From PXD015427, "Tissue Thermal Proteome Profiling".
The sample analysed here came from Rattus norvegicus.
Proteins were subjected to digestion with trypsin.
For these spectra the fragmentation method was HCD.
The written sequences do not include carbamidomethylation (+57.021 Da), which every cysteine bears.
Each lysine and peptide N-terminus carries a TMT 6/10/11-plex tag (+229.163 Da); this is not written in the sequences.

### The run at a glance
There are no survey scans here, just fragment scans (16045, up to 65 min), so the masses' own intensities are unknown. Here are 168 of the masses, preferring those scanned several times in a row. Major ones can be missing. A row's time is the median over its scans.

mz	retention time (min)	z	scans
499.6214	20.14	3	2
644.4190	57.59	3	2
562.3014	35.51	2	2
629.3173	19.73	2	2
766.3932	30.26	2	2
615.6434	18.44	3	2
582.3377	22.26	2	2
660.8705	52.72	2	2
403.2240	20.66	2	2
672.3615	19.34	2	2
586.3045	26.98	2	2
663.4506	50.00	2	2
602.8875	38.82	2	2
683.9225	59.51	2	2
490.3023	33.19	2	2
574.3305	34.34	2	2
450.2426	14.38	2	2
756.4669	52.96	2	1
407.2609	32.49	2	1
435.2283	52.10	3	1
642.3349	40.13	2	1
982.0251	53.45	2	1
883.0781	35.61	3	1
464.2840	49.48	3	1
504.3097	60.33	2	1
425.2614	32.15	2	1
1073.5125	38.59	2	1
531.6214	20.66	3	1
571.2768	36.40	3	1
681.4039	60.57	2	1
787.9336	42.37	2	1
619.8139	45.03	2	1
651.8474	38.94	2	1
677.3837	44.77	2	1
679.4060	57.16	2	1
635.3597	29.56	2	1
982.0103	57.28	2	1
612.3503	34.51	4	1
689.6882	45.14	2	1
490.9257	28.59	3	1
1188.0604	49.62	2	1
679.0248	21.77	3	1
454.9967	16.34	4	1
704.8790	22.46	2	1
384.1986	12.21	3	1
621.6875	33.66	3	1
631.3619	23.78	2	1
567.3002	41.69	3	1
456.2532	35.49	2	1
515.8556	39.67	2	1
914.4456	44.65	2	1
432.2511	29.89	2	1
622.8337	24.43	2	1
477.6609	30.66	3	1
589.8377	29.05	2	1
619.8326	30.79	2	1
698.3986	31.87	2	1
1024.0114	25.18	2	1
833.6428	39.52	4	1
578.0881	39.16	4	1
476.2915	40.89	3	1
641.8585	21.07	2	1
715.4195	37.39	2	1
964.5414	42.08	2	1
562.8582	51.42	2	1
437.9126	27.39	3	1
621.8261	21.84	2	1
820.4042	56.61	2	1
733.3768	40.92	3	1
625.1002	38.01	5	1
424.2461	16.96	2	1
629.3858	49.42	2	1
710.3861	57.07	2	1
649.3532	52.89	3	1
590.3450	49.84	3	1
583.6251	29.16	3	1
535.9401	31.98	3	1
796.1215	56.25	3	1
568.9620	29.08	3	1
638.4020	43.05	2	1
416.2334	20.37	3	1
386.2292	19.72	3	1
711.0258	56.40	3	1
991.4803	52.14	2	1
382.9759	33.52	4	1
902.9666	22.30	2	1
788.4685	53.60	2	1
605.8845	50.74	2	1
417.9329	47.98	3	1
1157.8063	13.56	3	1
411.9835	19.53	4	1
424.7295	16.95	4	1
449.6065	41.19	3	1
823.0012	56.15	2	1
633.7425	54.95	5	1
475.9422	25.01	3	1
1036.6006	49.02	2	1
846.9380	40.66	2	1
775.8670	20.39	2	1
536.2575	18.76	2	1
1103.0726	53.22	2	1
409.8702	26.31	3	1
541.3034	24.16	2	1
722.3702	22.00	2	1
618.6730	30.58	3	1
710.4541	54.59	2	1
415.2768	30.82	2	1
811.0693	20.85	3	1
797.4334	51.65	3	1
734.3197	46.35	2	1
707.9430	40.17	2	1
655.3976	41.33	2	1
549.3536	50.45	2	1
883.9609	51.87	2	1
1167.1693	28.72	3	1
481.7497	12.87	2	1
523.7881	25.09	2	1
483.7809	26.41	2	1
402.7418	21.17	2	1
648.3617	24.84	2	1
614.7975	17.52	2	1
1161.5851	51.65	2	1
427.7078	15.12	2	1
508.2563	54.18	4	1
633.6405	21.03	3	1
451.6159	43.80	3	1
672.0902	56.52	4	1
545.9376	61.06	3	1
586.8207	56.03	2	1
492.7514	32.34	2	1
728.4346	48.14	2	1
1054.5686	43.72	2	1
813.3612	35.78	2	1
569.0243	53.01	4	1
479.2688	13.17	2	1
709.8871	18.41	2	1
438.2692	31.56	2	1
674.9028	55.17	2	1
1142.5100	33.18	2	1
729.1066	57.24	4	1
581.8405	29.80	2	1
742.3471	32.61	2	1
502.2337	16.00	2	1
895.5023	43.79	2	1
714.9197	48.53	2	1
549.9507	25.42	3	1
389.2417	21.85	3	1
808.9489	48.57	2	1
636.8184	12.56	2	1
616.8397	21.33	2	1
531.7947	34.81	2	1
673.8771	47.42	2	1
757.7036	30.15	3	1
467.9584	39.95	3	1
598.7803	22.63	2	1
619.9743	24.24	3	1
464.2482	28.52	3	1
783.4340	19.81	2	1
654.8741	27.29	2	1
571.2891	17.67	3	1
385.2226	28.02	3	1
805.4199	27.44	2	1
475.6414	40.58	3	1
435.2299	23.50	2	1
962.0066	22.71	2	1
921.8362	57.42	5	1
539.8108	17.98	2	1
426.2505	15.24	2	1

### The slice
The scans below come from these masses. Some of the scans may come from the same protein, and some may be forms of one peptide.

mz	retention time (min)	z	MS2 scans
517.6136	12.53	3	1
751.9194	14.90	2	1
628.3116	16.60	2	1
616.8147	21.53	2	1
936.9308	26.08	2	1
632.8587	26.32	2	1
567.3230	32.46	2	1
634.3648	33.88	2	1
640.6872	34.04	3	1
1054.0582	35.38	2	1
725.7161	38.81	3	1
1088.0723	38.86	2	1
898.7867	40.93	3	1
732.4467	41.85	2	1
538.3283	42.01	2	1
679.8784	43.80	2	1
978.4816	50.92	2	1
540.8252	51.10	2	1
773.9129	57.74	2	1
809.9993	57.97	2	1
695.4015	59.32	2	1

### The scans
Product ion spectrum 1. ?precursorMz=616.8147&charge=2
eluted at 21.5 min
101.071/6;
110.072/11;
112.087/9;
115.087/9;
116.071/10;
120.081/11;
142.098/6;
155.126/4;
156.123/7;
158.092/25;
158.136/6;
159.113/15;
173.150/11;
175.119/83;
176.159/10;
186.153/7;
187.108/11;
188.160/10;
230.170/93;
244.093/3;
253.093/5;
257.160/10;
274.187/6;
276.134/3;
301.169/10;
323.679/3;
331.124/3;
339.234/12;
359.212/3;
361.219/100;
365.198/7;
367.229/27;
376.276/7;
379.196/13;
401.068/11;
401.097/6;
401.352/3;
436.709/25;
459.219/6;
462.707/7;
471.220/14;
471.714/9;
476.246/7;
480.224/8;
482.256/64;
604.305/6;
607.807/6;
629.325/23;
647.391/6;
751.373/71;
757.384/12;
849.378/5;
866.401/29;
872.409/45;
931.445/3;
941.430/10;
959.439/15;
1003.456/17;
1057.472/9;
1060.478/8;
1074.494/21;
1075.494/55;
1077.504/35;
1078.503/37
Candidate sequences:
1. HDFQDSVR	very high
Peak identities:
mz,ion
361.219,y3+
230.170,intact tag
175.119,y1+
751.373,y6+
482.256,b2+
872.409,b5+
866.401,y7+
367.229,b1+
158.092,y1-NH3+
436.709,b5++
629.325,b3+
159.113,internal SV-CO
959.439,b6+
471.220,b6-H2O++
379.196,b4++
339.234,a1+
757.384,b4+
110.072,H immonium
120.081,F immonium
187.108,internal SV
257.160,y2-NH3+
941.430,b6-H2O+
471.714,b6-NH3++
112.087,R-NH3 immonium
480.224,b6++
476.246,y4+
607.807,prec-H2O++
604.305,y5+
101.071,Q immonium
459.219,y4-NH3+
274.187,y2+
849.378,y7-NH3+
244.093,internal QD
931.445,a6+
331.124,internal QDS
276.134,internal FQ

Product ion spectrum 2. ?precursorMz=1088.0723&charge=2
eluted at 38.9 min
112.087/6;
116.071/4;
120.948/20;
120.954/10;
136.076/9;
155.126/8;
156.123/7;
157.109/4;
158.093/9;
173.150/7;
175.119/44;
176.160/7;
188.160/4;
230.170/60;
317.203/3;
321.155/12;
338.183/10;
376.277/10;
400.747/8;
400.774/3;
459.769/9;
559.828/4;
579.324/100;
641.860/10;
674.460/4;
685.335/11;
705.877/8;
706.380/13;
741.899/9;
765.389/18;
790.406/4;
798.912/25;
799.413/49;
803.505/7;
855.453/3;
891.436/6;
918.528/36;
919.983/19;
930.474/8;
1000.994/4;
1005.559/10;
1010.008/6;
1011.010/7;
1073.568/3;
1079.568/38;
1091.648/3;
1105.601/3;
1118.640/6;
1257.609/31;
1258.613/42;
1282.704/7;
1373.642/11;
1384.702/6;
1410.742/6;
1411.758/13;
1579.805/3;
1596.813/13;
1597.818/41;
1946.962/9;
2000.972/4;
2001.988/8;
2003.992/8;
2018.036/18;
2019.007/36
Candidate sequences:
1. SKEDSIYEADLQYR	very high
Peak identities:
mz,ion
579.324,y4+
230.170,intact tag
175.119,y1+
1258.613,y10+ 13C
918.528,b4+
1257.609,y10+
798.912,b10++
765.389,y6+
1596.813,b10+
706.380,b8++ 13C
321.155,y2-NH3+
1005.559,b5+
338.183,y2+
136.076,Y immonium
158.093,y1-NH3+
705.877,b8++
803.505,b3+
112.087,R-NH3 immonium
1410.742,b8+
1118.640,b6+
157.109,y1-H2O+
674.460,b2+
855.453,b11++
317.203,b1+

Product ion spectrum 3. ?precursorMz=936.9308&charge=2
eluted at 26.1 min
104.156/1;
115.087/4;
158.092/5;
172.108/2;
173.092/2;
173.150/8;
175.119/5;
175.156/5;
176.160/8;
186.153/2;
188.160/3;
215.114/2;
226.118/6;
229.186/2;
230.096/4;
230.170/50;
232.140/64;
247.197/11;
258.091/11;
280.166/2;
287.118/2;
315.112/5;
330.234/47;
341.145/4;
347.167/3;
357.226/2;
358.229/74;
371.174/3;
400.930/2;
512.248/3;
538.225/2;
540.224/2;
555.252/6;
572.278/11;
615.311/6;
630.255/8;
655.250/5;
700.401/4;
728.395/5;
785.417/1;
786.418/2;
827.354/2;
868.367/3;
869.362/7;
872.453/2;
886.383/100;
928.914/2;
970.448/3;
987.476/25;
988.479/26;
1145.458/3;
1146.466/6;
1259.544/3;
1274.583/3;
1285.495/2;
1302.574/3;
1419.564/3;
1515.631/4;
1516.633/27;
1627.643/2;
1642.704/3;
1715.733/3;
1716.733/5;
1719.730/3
Candidate sequences:
1. QPCLGSDPGCPQDGR	very high
Peak identities:
mz,ion
886.383,y8+
358.229,b1+
232.140,y2+
230.170,intact tag
330.234,a1+
988.479,b7+ 13C
987.476,b7+
258.091,internal PC
572.278,y5+
630.255,internal PCLGSD
869.362,y8-NH3+
555.252,y5-NH3+
226.118,internal PQ
615.311,b3+
175.119,y1+
655.250,internal PGCPQD
315.112,internal PGC
158.092,y1-NH3+
728.395,b4+
1515.631,y14+
230.096,internal PC-CO
341.145,internal PQD
700.401,a4+
868.367,y8-H2O+
347.167,y3+
371.174,internal PCL
1145.458,y11+
970.448,b7-NH3+
540.224,internal PGCPQ
215.114,y2-NH3+
872.453,b6+
785.417,b5+

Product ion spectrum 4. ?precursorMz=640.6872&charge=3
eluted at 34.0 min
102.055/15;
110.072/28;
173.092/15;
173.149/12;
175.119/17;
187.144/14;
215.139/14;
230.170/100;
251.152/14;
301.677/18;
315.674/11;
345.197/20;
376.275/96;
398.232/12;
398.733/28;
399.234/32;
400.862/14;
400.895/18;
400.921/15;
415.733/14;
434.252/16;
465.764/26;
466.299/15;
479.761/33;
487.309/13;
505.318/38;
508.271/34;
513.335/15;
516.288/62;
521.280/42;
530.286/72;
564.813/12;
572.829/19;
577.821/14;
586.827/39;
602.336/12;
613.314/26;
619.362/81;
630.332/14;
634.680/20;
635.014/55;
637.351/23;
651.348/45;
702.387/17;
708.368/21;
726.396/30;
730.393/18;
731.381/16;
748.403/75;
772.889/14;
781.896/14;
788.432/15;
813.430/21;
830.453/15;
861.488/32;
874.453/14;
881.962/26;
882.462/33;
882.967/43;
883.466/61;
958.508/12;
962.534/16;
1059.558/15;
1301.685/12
Candidate sequences:
1. DRELSQTLENEK	very high
Peak identities:
mz,ion
230.170,intact tag
376.275,y1+
619.362,y3+
748.403,y4+
530.286,b7++
635.014,prec-NH3+++
651.348,b9++
521.280,b7-H2O++
586.827,b8++
505.318,y2+
479.761,b6++
399.234,internal REL
861.488,y5+
726.396,b4-NH3+
613.314,b3-NH3+
637.351,y9-NH3++
708.368,b10++
813.430,b5-NH3+
345.197,b1+
634.680,prec-H2O+++
730.393,y4-H2O+
731.381,y4-NH3+
962.534,y6+
102.055,E immonium
788.432,y11++
830.453,b5+
1059.558,b7+
772.889,b11++
577.821,b8-H2O++
415.733,b5++
215.139,internal TL
187.144,internal TL-CO
251.152,b2++
487.309,y2-H2O+
1301.685,b9+
958.508,b6+
315.674,b3++

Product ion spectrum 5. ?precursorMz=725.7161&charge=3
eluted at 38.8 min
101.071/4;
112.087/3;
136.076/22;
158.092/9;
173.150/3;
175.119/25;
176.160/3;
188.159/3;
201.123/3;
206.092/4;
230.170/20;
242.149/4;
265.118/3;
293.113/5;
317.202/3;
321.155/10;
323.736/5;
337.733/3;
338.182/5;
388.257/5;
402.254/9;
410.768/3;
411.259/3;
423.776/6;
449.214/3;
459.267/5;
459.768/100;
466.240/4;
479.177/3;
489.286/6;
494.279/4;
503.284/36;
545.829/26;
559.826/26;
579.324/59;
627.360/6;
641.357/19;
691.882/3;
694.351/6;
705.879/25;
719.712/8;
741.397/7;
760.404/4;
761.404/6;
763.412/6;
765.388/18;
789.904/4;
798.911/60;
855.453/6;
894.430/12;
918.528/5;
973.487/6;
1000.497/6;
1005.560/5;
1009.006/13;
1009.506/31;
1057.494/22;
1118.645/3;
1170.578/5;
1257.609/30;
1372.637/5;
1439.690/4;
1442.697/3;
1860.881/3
Same neutral mass as scan 2, at another charge and at about the same time. Shared peaks include scan 2's b8++, b10++, b11++, y1+, y2+, y4+, y6+ and y10+.
Candidate sequences:
1. SKEDSIYEADLQYR	very high
Peak identities:
mz,ion
459.768,b4++
798.911,b10++
579.324,y4+
503.284,b5++
1257.609,y10+
559.826,b6++
175.119,y1+
705.879,b8++
1057.494,y8+
136.076,Y immonium
230.170,intact tag
641.357,b7++
765.388,y6+
894.430,y7+
321.155,y2-NH3+
158.092,y1-NH3+
402.254,b3++
719.712,prec-H2O+++
741.397,b9++
855.453,b11++
694.351,y5+
293.113,internal YE
338.182,y2+
1170.578,y9+
1372.637,y11+
1005.560,b5+
918.528,b4+
101.071,Q immonium
789.904,b10-H2O++
494.279,b5-H2O++
466.240,y3+
242.149,internal LQ
317.202,b1+
1118.645,b6+
479.177,internal YEAD
265.118,internal YE-CO
112.087,R-NH3 immonium
449.214,y3-NH3+
201.123,internal SI
337.733,b2++

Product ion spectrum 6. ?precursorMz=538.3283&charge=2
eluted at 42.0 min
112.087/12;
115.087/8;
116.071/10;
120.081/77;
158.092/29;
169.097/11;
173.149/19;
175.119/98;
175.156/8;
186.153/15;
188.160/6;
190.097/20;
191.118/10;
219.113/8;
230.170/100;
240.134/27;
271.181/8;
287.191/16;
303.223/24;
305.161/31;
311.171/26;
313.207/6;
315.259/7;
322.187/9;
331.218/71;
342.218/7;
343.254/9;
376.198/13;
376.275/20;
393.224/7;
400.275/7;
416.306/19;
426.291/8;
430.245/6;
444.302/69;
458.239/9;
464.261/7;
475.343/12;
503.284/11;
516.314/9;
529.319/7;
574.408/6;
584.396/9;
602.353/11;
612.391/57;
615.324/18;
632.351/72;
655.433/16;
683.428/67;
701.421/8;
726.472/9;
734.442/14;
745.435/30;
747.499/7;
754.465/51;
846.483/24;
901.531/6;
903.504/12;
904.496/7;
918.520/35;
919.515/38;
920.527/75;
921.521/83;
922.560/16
Candidate sequences:
1. TLPAAAFR	very high
Peak identities:
mz,ion
230.170,intact tag
175.119,y1+
120.081,F immonium
632.351,y6+
331.218,b1+
444.302,b2+
683.428,b5+
612.391,b4+
754.465,b6+
305.161,y2-NH3+
745.435,y7+
158.092,y1-NH3+
240.134,internal PAA
311.171,internal PAAA
303.223,a1+
416.306,a2+
615.324,y6-NH3+
655.433,a5+
376.198,y3-NH3+
112.087,R-NH3 immonium
169.097,internal PA
191.118,internal AF-CO
726.472,a6+
458.239,internal PAAAF
322.187,y2+
584.396,a4+
219.113,internal AF
426.291,b2-H2O+
529.319,prec-H2O++
464.261,y4+
393.224,y3+
901.531,b7+

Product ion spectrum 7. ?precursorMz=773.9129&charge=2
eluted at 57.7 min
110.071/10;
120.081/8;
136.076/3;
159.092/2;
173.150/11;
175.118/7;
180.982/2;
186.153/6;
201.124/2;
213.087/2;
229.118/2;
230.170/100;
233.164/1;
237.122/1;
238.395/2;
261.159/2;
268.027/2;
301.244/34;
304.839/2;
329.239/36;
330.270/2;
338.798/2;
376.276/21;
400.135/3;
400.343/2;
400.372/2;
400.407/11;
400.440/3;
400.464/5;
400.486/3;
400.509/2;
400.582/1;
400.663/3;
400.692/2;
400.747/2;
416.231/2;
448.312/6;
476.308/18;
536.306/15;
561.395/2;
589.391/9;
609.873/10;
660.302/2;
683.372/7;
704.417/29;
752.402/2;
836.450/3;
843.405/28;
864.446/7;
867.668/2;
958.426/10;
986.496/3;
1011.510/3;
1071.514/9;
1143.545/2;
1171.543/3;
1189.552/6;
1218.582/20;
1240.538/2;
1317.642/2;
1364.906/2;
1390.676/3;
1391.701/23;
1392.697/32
Candidate sequences:
1. VFLDCFCK	very high
Peak identities:
mz,ion
230.170,intact tag
329.239,b1+
301.244,a1+
704.417,b4+
843.405,y4+
376.276,y1+
1218.582,y7+
476.308,b2+
536.306,y2+
958.426,y5+
589.391,b3+
1071.514,y6+
120.081,F immonium
683.372,y3+
864.446,b5+
448.312,a2+
1011.510,b6+
836.450,a5+
1171.543,b7+
1143.545,a7+
229.118,internal LD
561.395,a3+
201.124,internal LD-CO
261.159,internal FL
233.164,internal FL-CO

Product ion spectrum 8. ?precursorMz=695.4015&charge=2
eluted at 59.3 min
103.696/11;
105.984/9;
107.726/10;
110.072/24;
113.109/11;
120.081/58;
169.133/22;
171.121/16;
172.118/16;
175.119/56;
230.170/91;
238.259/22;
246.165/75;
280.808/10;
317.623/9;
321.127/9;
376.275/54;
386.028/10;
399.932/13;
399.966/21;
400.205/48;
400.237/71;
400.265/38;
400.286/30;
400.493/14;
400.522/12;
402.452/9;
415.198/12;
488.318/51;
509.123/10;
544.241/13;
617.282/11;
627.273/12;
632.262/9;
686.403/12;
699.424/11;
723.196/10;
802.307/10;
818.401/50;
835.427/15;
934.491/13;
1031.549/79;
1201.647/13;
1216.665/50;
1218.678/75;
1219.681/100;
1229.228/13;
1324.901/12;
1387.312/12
Candidate sequences: not identified

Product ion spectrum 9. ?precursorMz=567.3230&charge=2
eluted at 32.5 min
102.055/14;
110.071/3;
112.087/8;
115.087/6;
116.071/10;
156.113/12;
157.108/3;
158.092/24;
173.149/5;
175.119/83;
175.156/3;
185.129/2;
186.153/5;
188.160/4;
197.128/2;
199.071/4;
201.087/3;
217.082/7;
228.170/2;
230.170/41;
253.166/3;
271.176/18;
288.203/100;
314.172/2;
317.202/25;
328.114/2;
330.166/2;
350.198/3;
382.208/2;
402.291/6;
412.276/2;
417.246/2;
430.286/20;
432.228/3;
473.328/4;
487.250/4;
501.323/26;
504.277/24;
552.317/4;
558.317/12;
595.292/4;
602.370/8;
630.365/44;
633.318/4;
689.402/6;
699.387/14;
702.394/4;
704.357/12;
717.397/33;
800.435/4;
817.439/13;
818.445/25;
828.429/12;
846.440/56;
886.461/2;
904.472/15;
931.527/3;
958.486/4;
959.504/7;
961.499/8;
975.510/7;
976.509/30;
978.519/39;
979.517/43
Candidate sequences:
1. SLAESELR	very high
Peak identities:
mz,ion
288.203,y2+
175.119,y1+
846.440,b6+
630.365,b4+
230.170,intact tag
717.397,b5+
501.323,b3+
818.445,a6+
317.202,b1+
158.092,y1-NH3+
504.277,y4+
430.286,b2+
271.176,y2-NH3+
699.387,b5-H2O+
102.055,E immonium
817.439,y7+
828.429,b6-H2O+
558.317,prec-H2O++
704.357,y6+
602.370,a4+
112.087,R-NH3 immonium
217.082,internal ES
689.402,a5+
402.291,a2+
633.318,y5+
199.071,internal ES-H2O
473.328,a3+
487.250,y4-NH3+
157.108,y1-H2O+
201.087,internal AE
412.276,b2-H2O+
417.246,y3+
185.129,internal LA
314.172,internal LAE
330.166,internal SEL

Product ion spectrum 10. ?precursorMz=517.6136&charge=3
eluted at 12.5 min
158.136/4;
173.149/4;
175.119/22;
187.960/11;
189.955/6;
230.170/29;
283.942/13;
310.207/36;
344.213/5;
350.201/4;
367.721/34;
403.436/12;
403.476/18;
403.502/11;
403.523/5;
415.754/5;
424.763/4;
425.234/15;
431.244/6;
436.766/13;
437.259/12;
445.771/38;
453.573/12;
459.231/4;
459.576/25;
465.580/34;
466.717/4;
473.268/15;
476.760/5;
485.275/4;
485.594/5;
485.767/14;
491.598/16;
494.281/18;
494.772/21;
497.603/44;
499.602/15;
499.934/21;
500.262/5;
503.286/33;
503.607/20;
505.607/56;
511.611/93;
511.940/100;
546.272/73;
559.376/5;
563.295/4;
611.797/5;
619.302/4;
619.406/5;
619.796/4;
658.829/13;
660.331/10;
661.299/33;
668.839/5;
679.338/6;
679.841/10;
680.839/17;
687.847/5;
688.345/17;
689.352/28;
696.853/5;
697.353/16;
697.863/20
Candidate sequences:
1. NSDDRDSKR	very high
Peak identities:
mz,ion
511.940,prec-NH3+++
511.611,prec-H2O+++
546.272,b3+
445.771,y5++
310.207,y3++
367.721,y4++
503.286,y6++
661.299,b4+
230.170,intact tag
175.119,y1+
494.772,y6-NH3++
494.281,y6-H2O++
436.766,y5-H2O++
437.259,y5-NH3++
431.244,b2+
619.406,y3+
344.213,b1+
466.717,b6++

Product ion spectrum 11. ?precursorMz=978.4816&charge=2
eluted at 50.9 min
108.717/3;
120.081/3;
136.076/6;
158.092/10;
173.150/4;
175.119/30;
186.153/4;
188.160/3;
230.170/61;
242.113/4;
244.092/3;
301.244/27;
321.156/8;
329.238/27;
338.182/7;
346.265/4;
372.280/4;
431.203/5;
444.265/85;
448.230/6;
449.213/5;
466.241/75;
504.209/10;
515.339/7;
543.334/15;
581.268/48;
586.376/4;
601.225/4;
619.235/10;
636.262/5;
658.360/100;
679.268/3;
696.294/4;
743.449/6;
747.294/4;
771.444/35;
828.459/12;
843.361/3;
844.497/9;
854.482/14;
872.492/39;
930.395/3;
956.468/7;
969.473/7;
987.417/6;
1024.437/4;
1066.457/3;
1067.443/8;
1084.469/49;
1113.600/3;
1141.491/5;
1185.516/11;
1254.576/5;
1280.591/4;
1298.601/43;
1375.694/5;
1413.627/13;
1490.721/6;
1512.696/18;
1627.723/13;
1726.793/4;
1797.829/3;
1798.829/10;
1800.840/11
Candidate sequences:
1. VDVDLTPGSFDDQYR	very high
Peak identities:
mz,ion
658.360,b4+
444.265,b2+
466.241,y3+
230.170,intact tag
1084.469,y9+
581.268,y4+
1298.601,y11+
872.492,b6+
771.444,b5+
175.119,y1+
301.244,a1+
329.238,b1+
1512.696,y13+
543.334,b3+
854.482,b6-H2O+
1413.627,y12+
1627.723,y14+
1185.516,y10+
504.209,internal PGSFD
619.235,internal PGSFDD
158.092,y1-NH3+
844.497,a6+
1067.443,y9-NH3+
321.156,y2-NH3+
338.182,y2+
515.339,a3+
969.473,prec-H2O++
448.230,y3-H2O+
987.417,y8+
1490.721,b12+
743.449,a5+
136.076,Y immonium
449.213,y3-NH3+
1375.694,b11+
242.113,internal PGS
696.294,y5+
1280.591,y11-H2O+
244.092,internal DQ
843.361,y6+
930.395,y7+
120.081,F immonium
1113.600,b9+
1066.457,y9-H2O+
679.268,y5-NH3+

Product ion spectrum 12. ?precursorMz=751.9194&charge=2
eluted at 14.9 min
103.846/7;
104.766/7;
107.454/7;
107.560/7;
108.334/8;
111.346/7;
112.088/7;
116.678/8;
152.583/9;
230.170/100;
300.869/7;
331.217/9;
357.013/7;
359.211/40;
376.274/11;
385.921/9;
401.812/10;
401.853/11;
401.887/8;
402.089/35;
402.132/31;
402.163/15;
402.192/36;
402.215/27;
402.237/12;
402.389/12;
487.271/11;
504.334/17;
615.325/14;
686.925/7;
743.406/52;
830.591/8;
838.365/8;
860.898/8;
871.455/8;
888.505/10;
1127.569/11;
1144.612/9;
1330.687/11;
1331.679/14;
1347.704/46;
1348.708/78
Candidate sequences:
1. EQQQQQQK	very high
Peak identities:
mz,ion
230.170,intact tag
743.406,prec-NH3++
359.211,b1+
504.334,y2+
615.325,b3+
487.271,b2+
1127.569,b7+
376.274,y1+
888.505,y5+
1144.612,y7+
331.217,a1+
871.455,b5+

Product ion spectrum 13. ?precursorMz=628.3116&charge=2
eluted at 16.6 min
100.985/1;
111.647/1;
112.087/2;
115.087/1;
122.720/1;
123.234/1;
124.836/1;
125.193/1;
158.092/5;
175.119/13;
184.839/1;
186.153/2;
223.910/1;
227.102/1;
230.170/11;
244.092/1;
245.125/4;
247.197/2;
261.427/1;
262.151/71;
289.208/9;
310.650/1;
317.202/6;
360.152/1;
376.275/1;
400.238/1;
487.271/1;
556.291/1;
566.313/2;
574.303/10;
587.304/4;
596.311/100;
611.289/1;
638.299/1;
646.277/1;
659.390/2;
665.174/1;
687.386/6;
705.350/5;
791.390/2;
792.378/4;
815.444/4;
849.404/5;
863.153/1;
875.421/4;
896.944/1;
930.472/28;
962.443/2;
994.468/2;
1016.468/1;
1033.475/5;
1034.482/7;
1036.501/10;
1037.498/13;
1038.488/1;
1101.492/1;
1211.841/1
Candidate sequences:
1. SM[+15.9949]SSLQDSR	very high
Peak identities:
mz,ion
596.311,prec-CH4SO++
262.151,y2+
930.472,b7-CH4SO+
175.119,y1+
230.170,intact tag
574.303,b4-CH4SO+
289.208,a1+
317.202,b1+
687.386,b5-CH4SO+
705.350,y6+
158.092,y1-NH3+
815.444,b6-CH4SO+
792.378,y7+
875.421,y8-CH4SO+
245.125,y2-NH3+
994.468,b7+
112.087,R-NH3 immonium
487.271,b3-CH4SO+
638.299,b4+
360.152,y3-NH3+
400.238,b2-CH4SO+

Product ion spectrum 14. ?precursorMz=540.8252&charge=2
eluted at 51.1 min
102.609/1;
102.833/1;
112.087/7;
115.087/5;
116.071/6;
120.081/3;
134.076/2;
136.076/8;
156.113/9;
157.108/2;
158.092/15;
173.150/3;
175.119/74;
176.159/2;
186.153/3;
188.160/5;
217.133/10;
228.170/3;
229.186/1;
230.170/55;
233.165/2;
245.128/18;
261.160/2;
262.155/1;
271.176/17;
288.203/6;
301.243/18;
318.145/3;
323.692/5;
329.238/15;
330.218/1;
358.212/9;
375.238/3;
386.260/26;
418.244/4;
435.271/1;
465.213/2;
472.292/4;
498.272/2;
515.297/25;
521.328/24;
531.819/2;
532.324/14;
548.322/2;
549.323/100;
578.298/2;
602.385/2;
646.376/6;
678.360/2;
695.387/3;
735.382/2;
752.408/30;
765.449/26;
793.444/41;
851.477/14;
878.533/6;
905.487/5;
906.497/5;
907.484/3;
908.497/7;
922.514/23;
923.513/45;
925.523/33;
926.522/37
Candidate sequences:
1. VGYPFLR	very high
Peak identities:
mz,ion
549.323,b3+
175.119,y1+
230.170,intact tag
793.444,b5+
752.408,y6+
386.260,b2+
765.449,a5+
515.297,y4-NH3+
521.328,a3+
301.243,a1+
245.128,internal PF
271.176,y2-NH3+
158.092,y1-NH3+
329.238,b1+
532.324,y4+
217.133,internal PF-CO
358.212,internal PFL
136.076,Y immonium
112.087,R-NH3 immonium
646.376,b4+
288.203,y2+
418.244,y3-NH3+
695.387,y5+
120.081,F immonium
318.145,internal GYP
157.108,y1-H2O+
678.360,y5-NH3+
735.382,y6-NH3+
261.160,internal FL
531.819,prec-H2O++
465.213,internal GYPF
233.165,internal FL-CO
435.271,y3+

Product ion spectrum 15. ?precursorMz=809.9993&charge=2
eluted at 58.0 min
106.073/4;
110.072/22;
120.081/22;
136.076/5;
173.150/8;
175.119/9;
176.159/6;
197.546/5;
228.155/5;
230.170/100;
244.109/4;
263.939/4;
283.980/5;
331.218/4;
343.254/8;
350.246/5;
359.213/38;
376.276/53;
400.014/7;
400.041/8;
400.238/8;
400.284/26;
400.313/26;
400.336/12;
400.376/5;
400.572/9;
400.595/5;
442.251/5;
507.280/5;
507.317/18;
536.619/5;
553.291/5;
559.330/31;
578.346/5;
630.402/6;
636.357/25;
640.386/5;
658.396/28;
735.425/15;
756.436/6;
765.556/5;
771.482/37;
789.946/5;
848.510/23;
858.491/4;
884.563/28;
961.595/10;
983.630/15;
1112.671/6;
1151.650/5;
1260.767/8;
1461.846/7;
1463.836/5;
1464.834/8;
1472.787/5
Candidate sequences:
1. ELSVLLVEMK	very high
Peak identities:
mz,ion
230.170,intact tag
376.276,y1+
359.213,b1+
771.482,b5+
559.330,b3+
658.396,b4+
884.563,b6+
636.357,y3+
848.510,y5+
507.317,y2+
735.425,y4+
983.630,b7+
961.595,y6+
1260.767,y9+
630.402,a4+
1112.671,b8+
640.386,b4-H2O+
331.218,a1+

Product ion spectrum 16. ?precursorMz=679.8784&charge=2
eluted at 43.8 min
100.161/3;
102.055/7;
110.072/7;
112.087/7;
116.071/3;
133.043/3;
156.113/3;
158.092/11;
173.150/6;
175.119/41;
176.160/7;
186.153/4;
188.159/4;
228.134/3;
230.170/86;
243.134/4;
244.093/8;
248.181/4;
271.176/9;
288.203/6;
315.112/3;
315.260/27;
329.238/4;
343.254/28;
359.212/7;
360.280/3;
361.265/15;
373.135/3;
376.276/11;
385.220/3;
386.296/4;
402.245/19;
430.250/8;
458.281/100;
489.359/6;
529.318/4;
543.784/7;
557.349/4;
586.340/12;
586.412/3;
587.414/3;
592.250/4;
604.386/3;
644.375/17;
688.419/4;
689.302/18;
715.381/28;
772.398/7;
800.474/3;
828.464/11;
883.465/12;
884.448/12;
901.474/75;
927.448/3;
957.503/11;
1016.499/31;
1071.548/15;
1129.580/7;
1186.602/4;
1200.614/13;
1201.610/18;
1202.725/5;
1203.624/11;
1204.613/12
Candidate sequences:
1. LN[+0.9840]QELENLR	very high
Peak identities:
mz,ion
458.281,b2+
230.170,intact tag
901.474,y7+
175.119,y1+
1016.499,y8+
343.254,b1+
715.381,b4+
315.260,a1+
402.245,y3+
644.375,y5+
1071.548,b7+
884.448,y7-NH3+
586.340,b3+
883.465,y7-H2O+
158.092,y1-NH3+
828.464,b5+
957.503,b6+
271.176,y2-NH3+
244.093,internal N[+0.9840]Q
102.055,E immonium
112.087,R-NH3 immonium
288.203,y2+
243.134,internal EL
228.134,internal NL
385.220,y3-NH3+
373.135,internal N[+0.9840]QE
800.474,a5+

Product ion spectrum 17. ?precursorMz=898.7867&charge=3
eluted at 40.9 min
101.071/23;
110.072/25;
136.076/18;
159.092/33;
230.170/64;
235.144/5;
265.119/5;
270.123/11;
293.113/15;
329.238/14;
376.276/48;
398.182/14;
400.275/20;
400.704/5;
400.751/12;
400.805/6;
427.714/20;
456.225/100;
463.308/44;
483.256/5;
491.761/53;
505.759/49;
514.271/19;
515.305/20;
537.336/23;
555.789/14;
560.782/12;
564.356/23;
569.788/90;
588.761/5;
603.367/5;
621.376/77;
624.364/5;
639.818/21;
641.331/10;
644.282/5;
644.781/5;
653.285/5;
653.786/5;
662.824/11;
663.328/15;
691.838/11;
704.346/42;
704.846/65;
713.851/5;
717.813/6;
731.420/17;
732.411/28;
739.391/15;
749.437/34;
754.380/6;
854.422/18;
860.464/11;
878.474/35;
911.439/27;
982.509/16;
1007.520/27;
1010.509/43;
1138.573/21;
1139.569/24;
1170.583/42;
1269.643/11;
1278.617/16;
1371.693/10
Candidate sequences:
1. VAHSDDGVQWTVYEEQGTSK	very high
Peak identities:
mz,ion
456.225,b7++
569.788,b9++
621.376,y4+
704.846,b11-H2O++ 13C
230.170,intact tag
505.759,b8++
376.276,y1+
463.308,y2+
1010.509,b8+
704.346,b11-H2O++
1170.583,y8+
878.474,y6+
749.437,y5+
159.092,W immonium
732.411,y5-NH3+
911.439,b7+
1007.520,y7+
110.072,H immonium
1139.569,b9+ 13C
101.071,Q immonium
564.356,y3+
537.336,b3+
1138.573,b9+
427.714,b6++
400.275,b2+
854.422,b6+
136.076,Y immonium
731.420,y5-H2O+
982.509,a8+
293.113,internal YE
663.328,b10++ 13C
739.391,b5+
329.238,b1+
560.782,b9-H2O++
662.824,b10++
860.464,y6-H2O+
1269.643,y9+
603.367,y4-H2O+
624.364,b4+
265.119,internal YE-CO

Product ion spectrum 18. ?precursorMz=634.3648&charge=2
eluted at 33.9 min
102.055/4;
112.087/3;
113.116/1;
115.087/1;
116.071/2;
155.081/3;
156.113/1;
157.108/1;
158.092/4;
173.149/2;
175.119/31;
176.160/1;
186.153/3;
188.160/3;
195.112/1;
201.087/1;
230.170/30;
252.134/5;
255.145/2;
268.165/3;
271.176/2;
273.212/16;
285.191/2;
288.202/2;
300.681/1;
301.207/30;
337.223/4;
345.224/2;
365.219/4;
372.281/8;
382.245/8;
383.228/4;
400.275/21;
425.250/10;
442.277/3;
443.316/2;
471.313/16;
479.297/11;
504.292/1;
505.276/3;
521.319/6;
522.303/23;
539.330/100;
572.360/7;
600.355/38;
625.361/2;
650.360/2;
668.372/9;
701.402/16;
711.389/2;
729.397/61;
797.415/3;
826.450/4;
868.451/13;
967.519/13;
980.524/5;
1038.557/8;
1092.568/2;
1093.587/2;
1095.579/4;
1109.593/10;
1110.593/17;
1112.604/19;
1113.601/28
Candidate sequences:
1. AVAEEPPGLR	very high
Peak identities:
mz,ion
539.330,y5+
729.397,b5+
600.355,b4+
175.119,y1+
230.170,intact tag
301.207,b1+
522.303,y5-NH3+
400.275,b2+
471.313,b3+
273.212,a1+
701.402,a5+
868.451,y8+
967.519,y9+
425.250,y4-NH3+
668.372,y6+
372.281,a2+
572.360,a4+
252.134,internal PPG
980.524,b8+
158.092,y1-NH3+
365.219,internal PPGL
826.450,b6+
102.055,E immonium
442.277,y4+
268.165,internal PGL
797.415,y7+
112.087,R-NH3 immonium
155.081,internal PG
625.361,prec-H2O++
271.176,y2-NH3+
288.202,y2+
650.360,y6-H2O+
711.389,b5-H2O+
443.316,a3+
345.224,y3+
157.108,y1-H2O+
195.112,internal PP
201.087,internal AE

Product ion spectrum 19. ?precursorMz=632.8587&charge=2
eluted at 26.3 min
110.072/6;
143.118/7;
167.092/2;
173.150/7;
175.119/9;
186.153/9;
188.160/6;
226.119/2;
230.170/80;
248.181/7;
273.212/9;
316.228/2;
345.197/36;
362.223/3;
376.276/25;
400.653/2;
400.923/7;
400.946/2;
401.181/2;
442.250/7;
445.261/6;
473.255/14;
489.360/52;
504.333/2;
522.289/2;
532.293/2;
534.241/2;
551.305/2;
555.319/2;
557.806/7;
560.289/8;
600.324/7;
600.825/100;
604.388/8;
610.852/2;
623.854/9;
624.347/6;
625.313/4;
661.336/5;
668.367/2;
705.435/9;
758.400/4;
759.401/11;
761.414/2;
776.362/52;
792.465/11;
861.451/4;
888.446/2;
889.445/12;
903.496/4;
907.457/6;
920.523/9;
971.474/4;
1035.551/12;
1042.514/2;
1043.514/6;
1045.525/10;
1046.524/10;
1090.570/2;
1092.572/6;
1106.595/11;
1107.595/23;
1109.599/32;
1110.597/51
Candidate sequences:
1. DQSTDLK	very high
Peak identities:
mz,ion
230.170,intact tag
776.362,b5+
489.360,y2+
345.197,b1+
376.276,y1+
473.255,b2+
889.445,b6+
792.465,y5+
705.435,y4+
920.523,y6+
623.854,prec-H2O++
560.289,b3+
604.388,y3+
445.261,a2+
624.347,prec-NH3++
661.336,b4+
903.496,y6-NH3+
861.451,a6+
532.293,a3+

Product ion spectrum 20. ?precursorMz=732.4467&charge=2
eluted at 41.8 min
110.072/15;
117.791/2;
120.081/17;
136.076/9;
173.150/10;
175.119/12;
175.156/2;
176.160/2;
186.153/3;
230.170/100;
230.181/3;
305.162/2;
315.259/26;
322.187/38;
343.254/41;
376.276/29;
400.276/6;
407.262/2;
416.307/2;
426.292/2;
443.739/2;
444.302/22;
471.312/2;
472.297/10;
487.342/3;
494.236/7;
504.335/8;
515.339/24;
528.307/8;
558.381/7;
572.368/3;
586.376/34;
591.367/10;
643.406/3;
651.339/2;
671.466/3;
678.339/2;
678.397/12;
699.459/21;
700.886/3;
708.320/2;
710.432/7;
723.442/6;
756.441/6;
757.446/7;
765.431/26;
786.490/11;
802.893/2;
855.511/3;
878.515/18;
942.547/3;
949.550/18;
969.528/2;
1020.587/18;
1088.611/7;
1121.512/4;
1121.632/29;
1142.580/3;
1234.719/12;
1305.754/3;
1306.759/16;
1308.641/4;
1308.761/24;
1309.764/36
Candidate sequences:
1. LTAALSSSQK	very high
Peak identities:
mz,ion
230.170,intact tag
343.254,b1+
586.376,b4+
1121.632,y9+
376.276,y1+
315.259,a1+
765.431,y5+
515.339,b3+
444.302,b2+
699.459,b5+
949.550,y7+
878.515,y6+
1020.587,y8+
678.397,y4+
786.490,b6+
591.367,y3+
504.335,y2+
558.381,a4+
1088.611,b9+
723.442,prec-H2O++
855.511,b7-H2O+
487.342,a3+
942.547,b8-H2O+
671.466,a5+
416.307,a2+
426.292,b2-H2O+

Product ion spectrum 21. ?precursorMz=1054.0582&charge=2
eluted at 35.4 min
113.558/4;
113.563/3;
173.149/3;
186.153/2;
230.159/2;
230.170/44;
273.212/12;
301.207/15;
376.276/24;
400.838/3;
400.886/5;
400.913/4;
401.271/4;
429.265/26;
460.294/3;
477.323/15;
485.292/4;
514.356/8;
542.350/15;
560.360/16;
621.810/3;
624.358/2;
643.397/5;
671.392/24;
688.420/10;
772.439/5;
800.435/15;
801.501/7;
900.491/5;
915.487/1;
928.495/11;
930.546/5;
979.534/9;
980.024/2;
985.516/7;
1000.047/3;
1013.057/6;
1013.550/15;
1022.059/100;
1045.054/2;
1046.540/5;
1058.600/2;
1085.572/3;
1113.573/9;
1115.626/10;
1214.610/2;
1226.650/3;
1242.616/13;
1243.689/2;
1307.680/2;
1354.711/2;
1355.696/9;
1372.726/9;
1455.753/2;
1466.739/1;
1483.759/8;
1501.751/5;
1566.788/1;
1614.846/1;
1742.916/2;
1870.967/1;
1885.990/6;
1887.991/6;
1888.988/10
Candidate sequences:
1. AQLEEQGQELQM[+15.9949]TK	very high
Peak identities:
mz,ion
1022.059,prec-CH4SO++
230.170,intact tag
429.265,b2+
376.276,y1+
671.392,b4+
560.360,y3-CH4SO+
301.207,b1+
542.350,b3+
477.323,y2+
800.435,b5+
1242.616,b9+
273.212,a1+
928.495,b6+
1115.626,y8-CH4SO+
688.420,y4-CH4SO+
1372.726,y10-CH4SO+
1355.696,b10+
1113.573,b8+
1483.759,b11+
514.356,a3+
801.501,y5-CH4SO+
985.516,b7+
930.546,y6-CH4SO+
772.439,a5+
643.397,a4+
401.271,a2+
1085.572,a8+
460.294,y2-NH3+
1243.689,y9-CH4SO+
1742.916,y13-CH4SO+
624.358,y3+
1307.680,y9+
1045.054,prec-H2O++
1058.600,y7-CH4SO+
1614.846,y12-CH4SO+
1566.788,b12-CH4SO+
1466.739,b11-NH3+

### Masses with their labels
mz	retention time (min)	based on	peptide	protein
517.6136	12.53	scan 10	NSDDRDSKR	Cdk11b
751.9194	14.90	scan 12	EQQQQQQK	a variant or close relative of Abcf1
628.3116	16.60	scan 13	SM[+15.9949]SSLQDSR	Golgb1
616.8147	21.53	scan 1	HDFQDSVR	Itga1
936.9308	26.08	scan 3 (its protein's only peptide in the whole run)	QPCLGSDPGCPQDGR	Btd (rests on one peptide)
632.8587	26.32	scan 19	DQSTDLK	Golgb1
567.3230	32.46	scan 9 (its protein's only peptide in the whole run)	SLAESELR	Ampd2 (rests on one peptide)
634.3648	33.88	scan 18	AVAEEPPGLR	Abcf1
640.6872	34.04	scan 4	DRELSQTLENEK	Golgb1
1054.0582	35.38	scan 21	AQLEEQGQELQM[+15.9949]TK	Fyco1
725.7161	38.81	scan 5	SKEDSIYEADLQYR	Itga1
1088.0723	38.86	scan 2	SKEDSIYEADLQYR	Itga1
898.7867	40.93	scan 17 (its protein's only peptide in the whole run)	VAHSDDGVQWTVYEEQGTSK	Mfge8 (rests on one peptide)
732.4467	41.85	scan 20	LTAALSSSQK	Golgb1
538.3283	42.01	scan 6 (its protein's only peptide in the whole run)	TLPAAAFR	Gp5 (rests on one peptide)
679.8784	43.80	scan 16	LN[+0.9840]QELENLR	Bst2
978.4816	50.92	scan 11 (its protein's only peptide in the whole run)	VDVDLTPGSFDDQYR	Art4 (rests on one peptide)
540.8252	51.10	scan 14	VGYPFLR	Itga1
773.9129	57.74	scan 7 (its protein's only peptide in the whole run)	VFLDCFCK	Ubr4 (rests on one peptide)
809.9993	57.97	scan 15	ELSVLLVEMK	Golgb1
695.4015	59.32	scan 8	no label	-

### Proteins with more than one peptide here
- Scans 1, 2, 5 and 14: 3 peptides of Integrin alpha-1 (Itga1, P18614). These scans cover residues 709-722, 766-773 and 887-893 of its 1180 residues.
- Scans 4, 13, 15, 19 and 20: 5 peptides of Golgin B1 (Golgb1, G3V6A8). These scans cover residues 559-568, 1836-1847, 2296-2302, 2614-2623 and 2709-2717 of its 3228 residues.
- Scans 12 and 18: 2 peptides of ATP-binding cassette sub-family F member 1 (Abcf1, Q6MG08) or of its close relatives.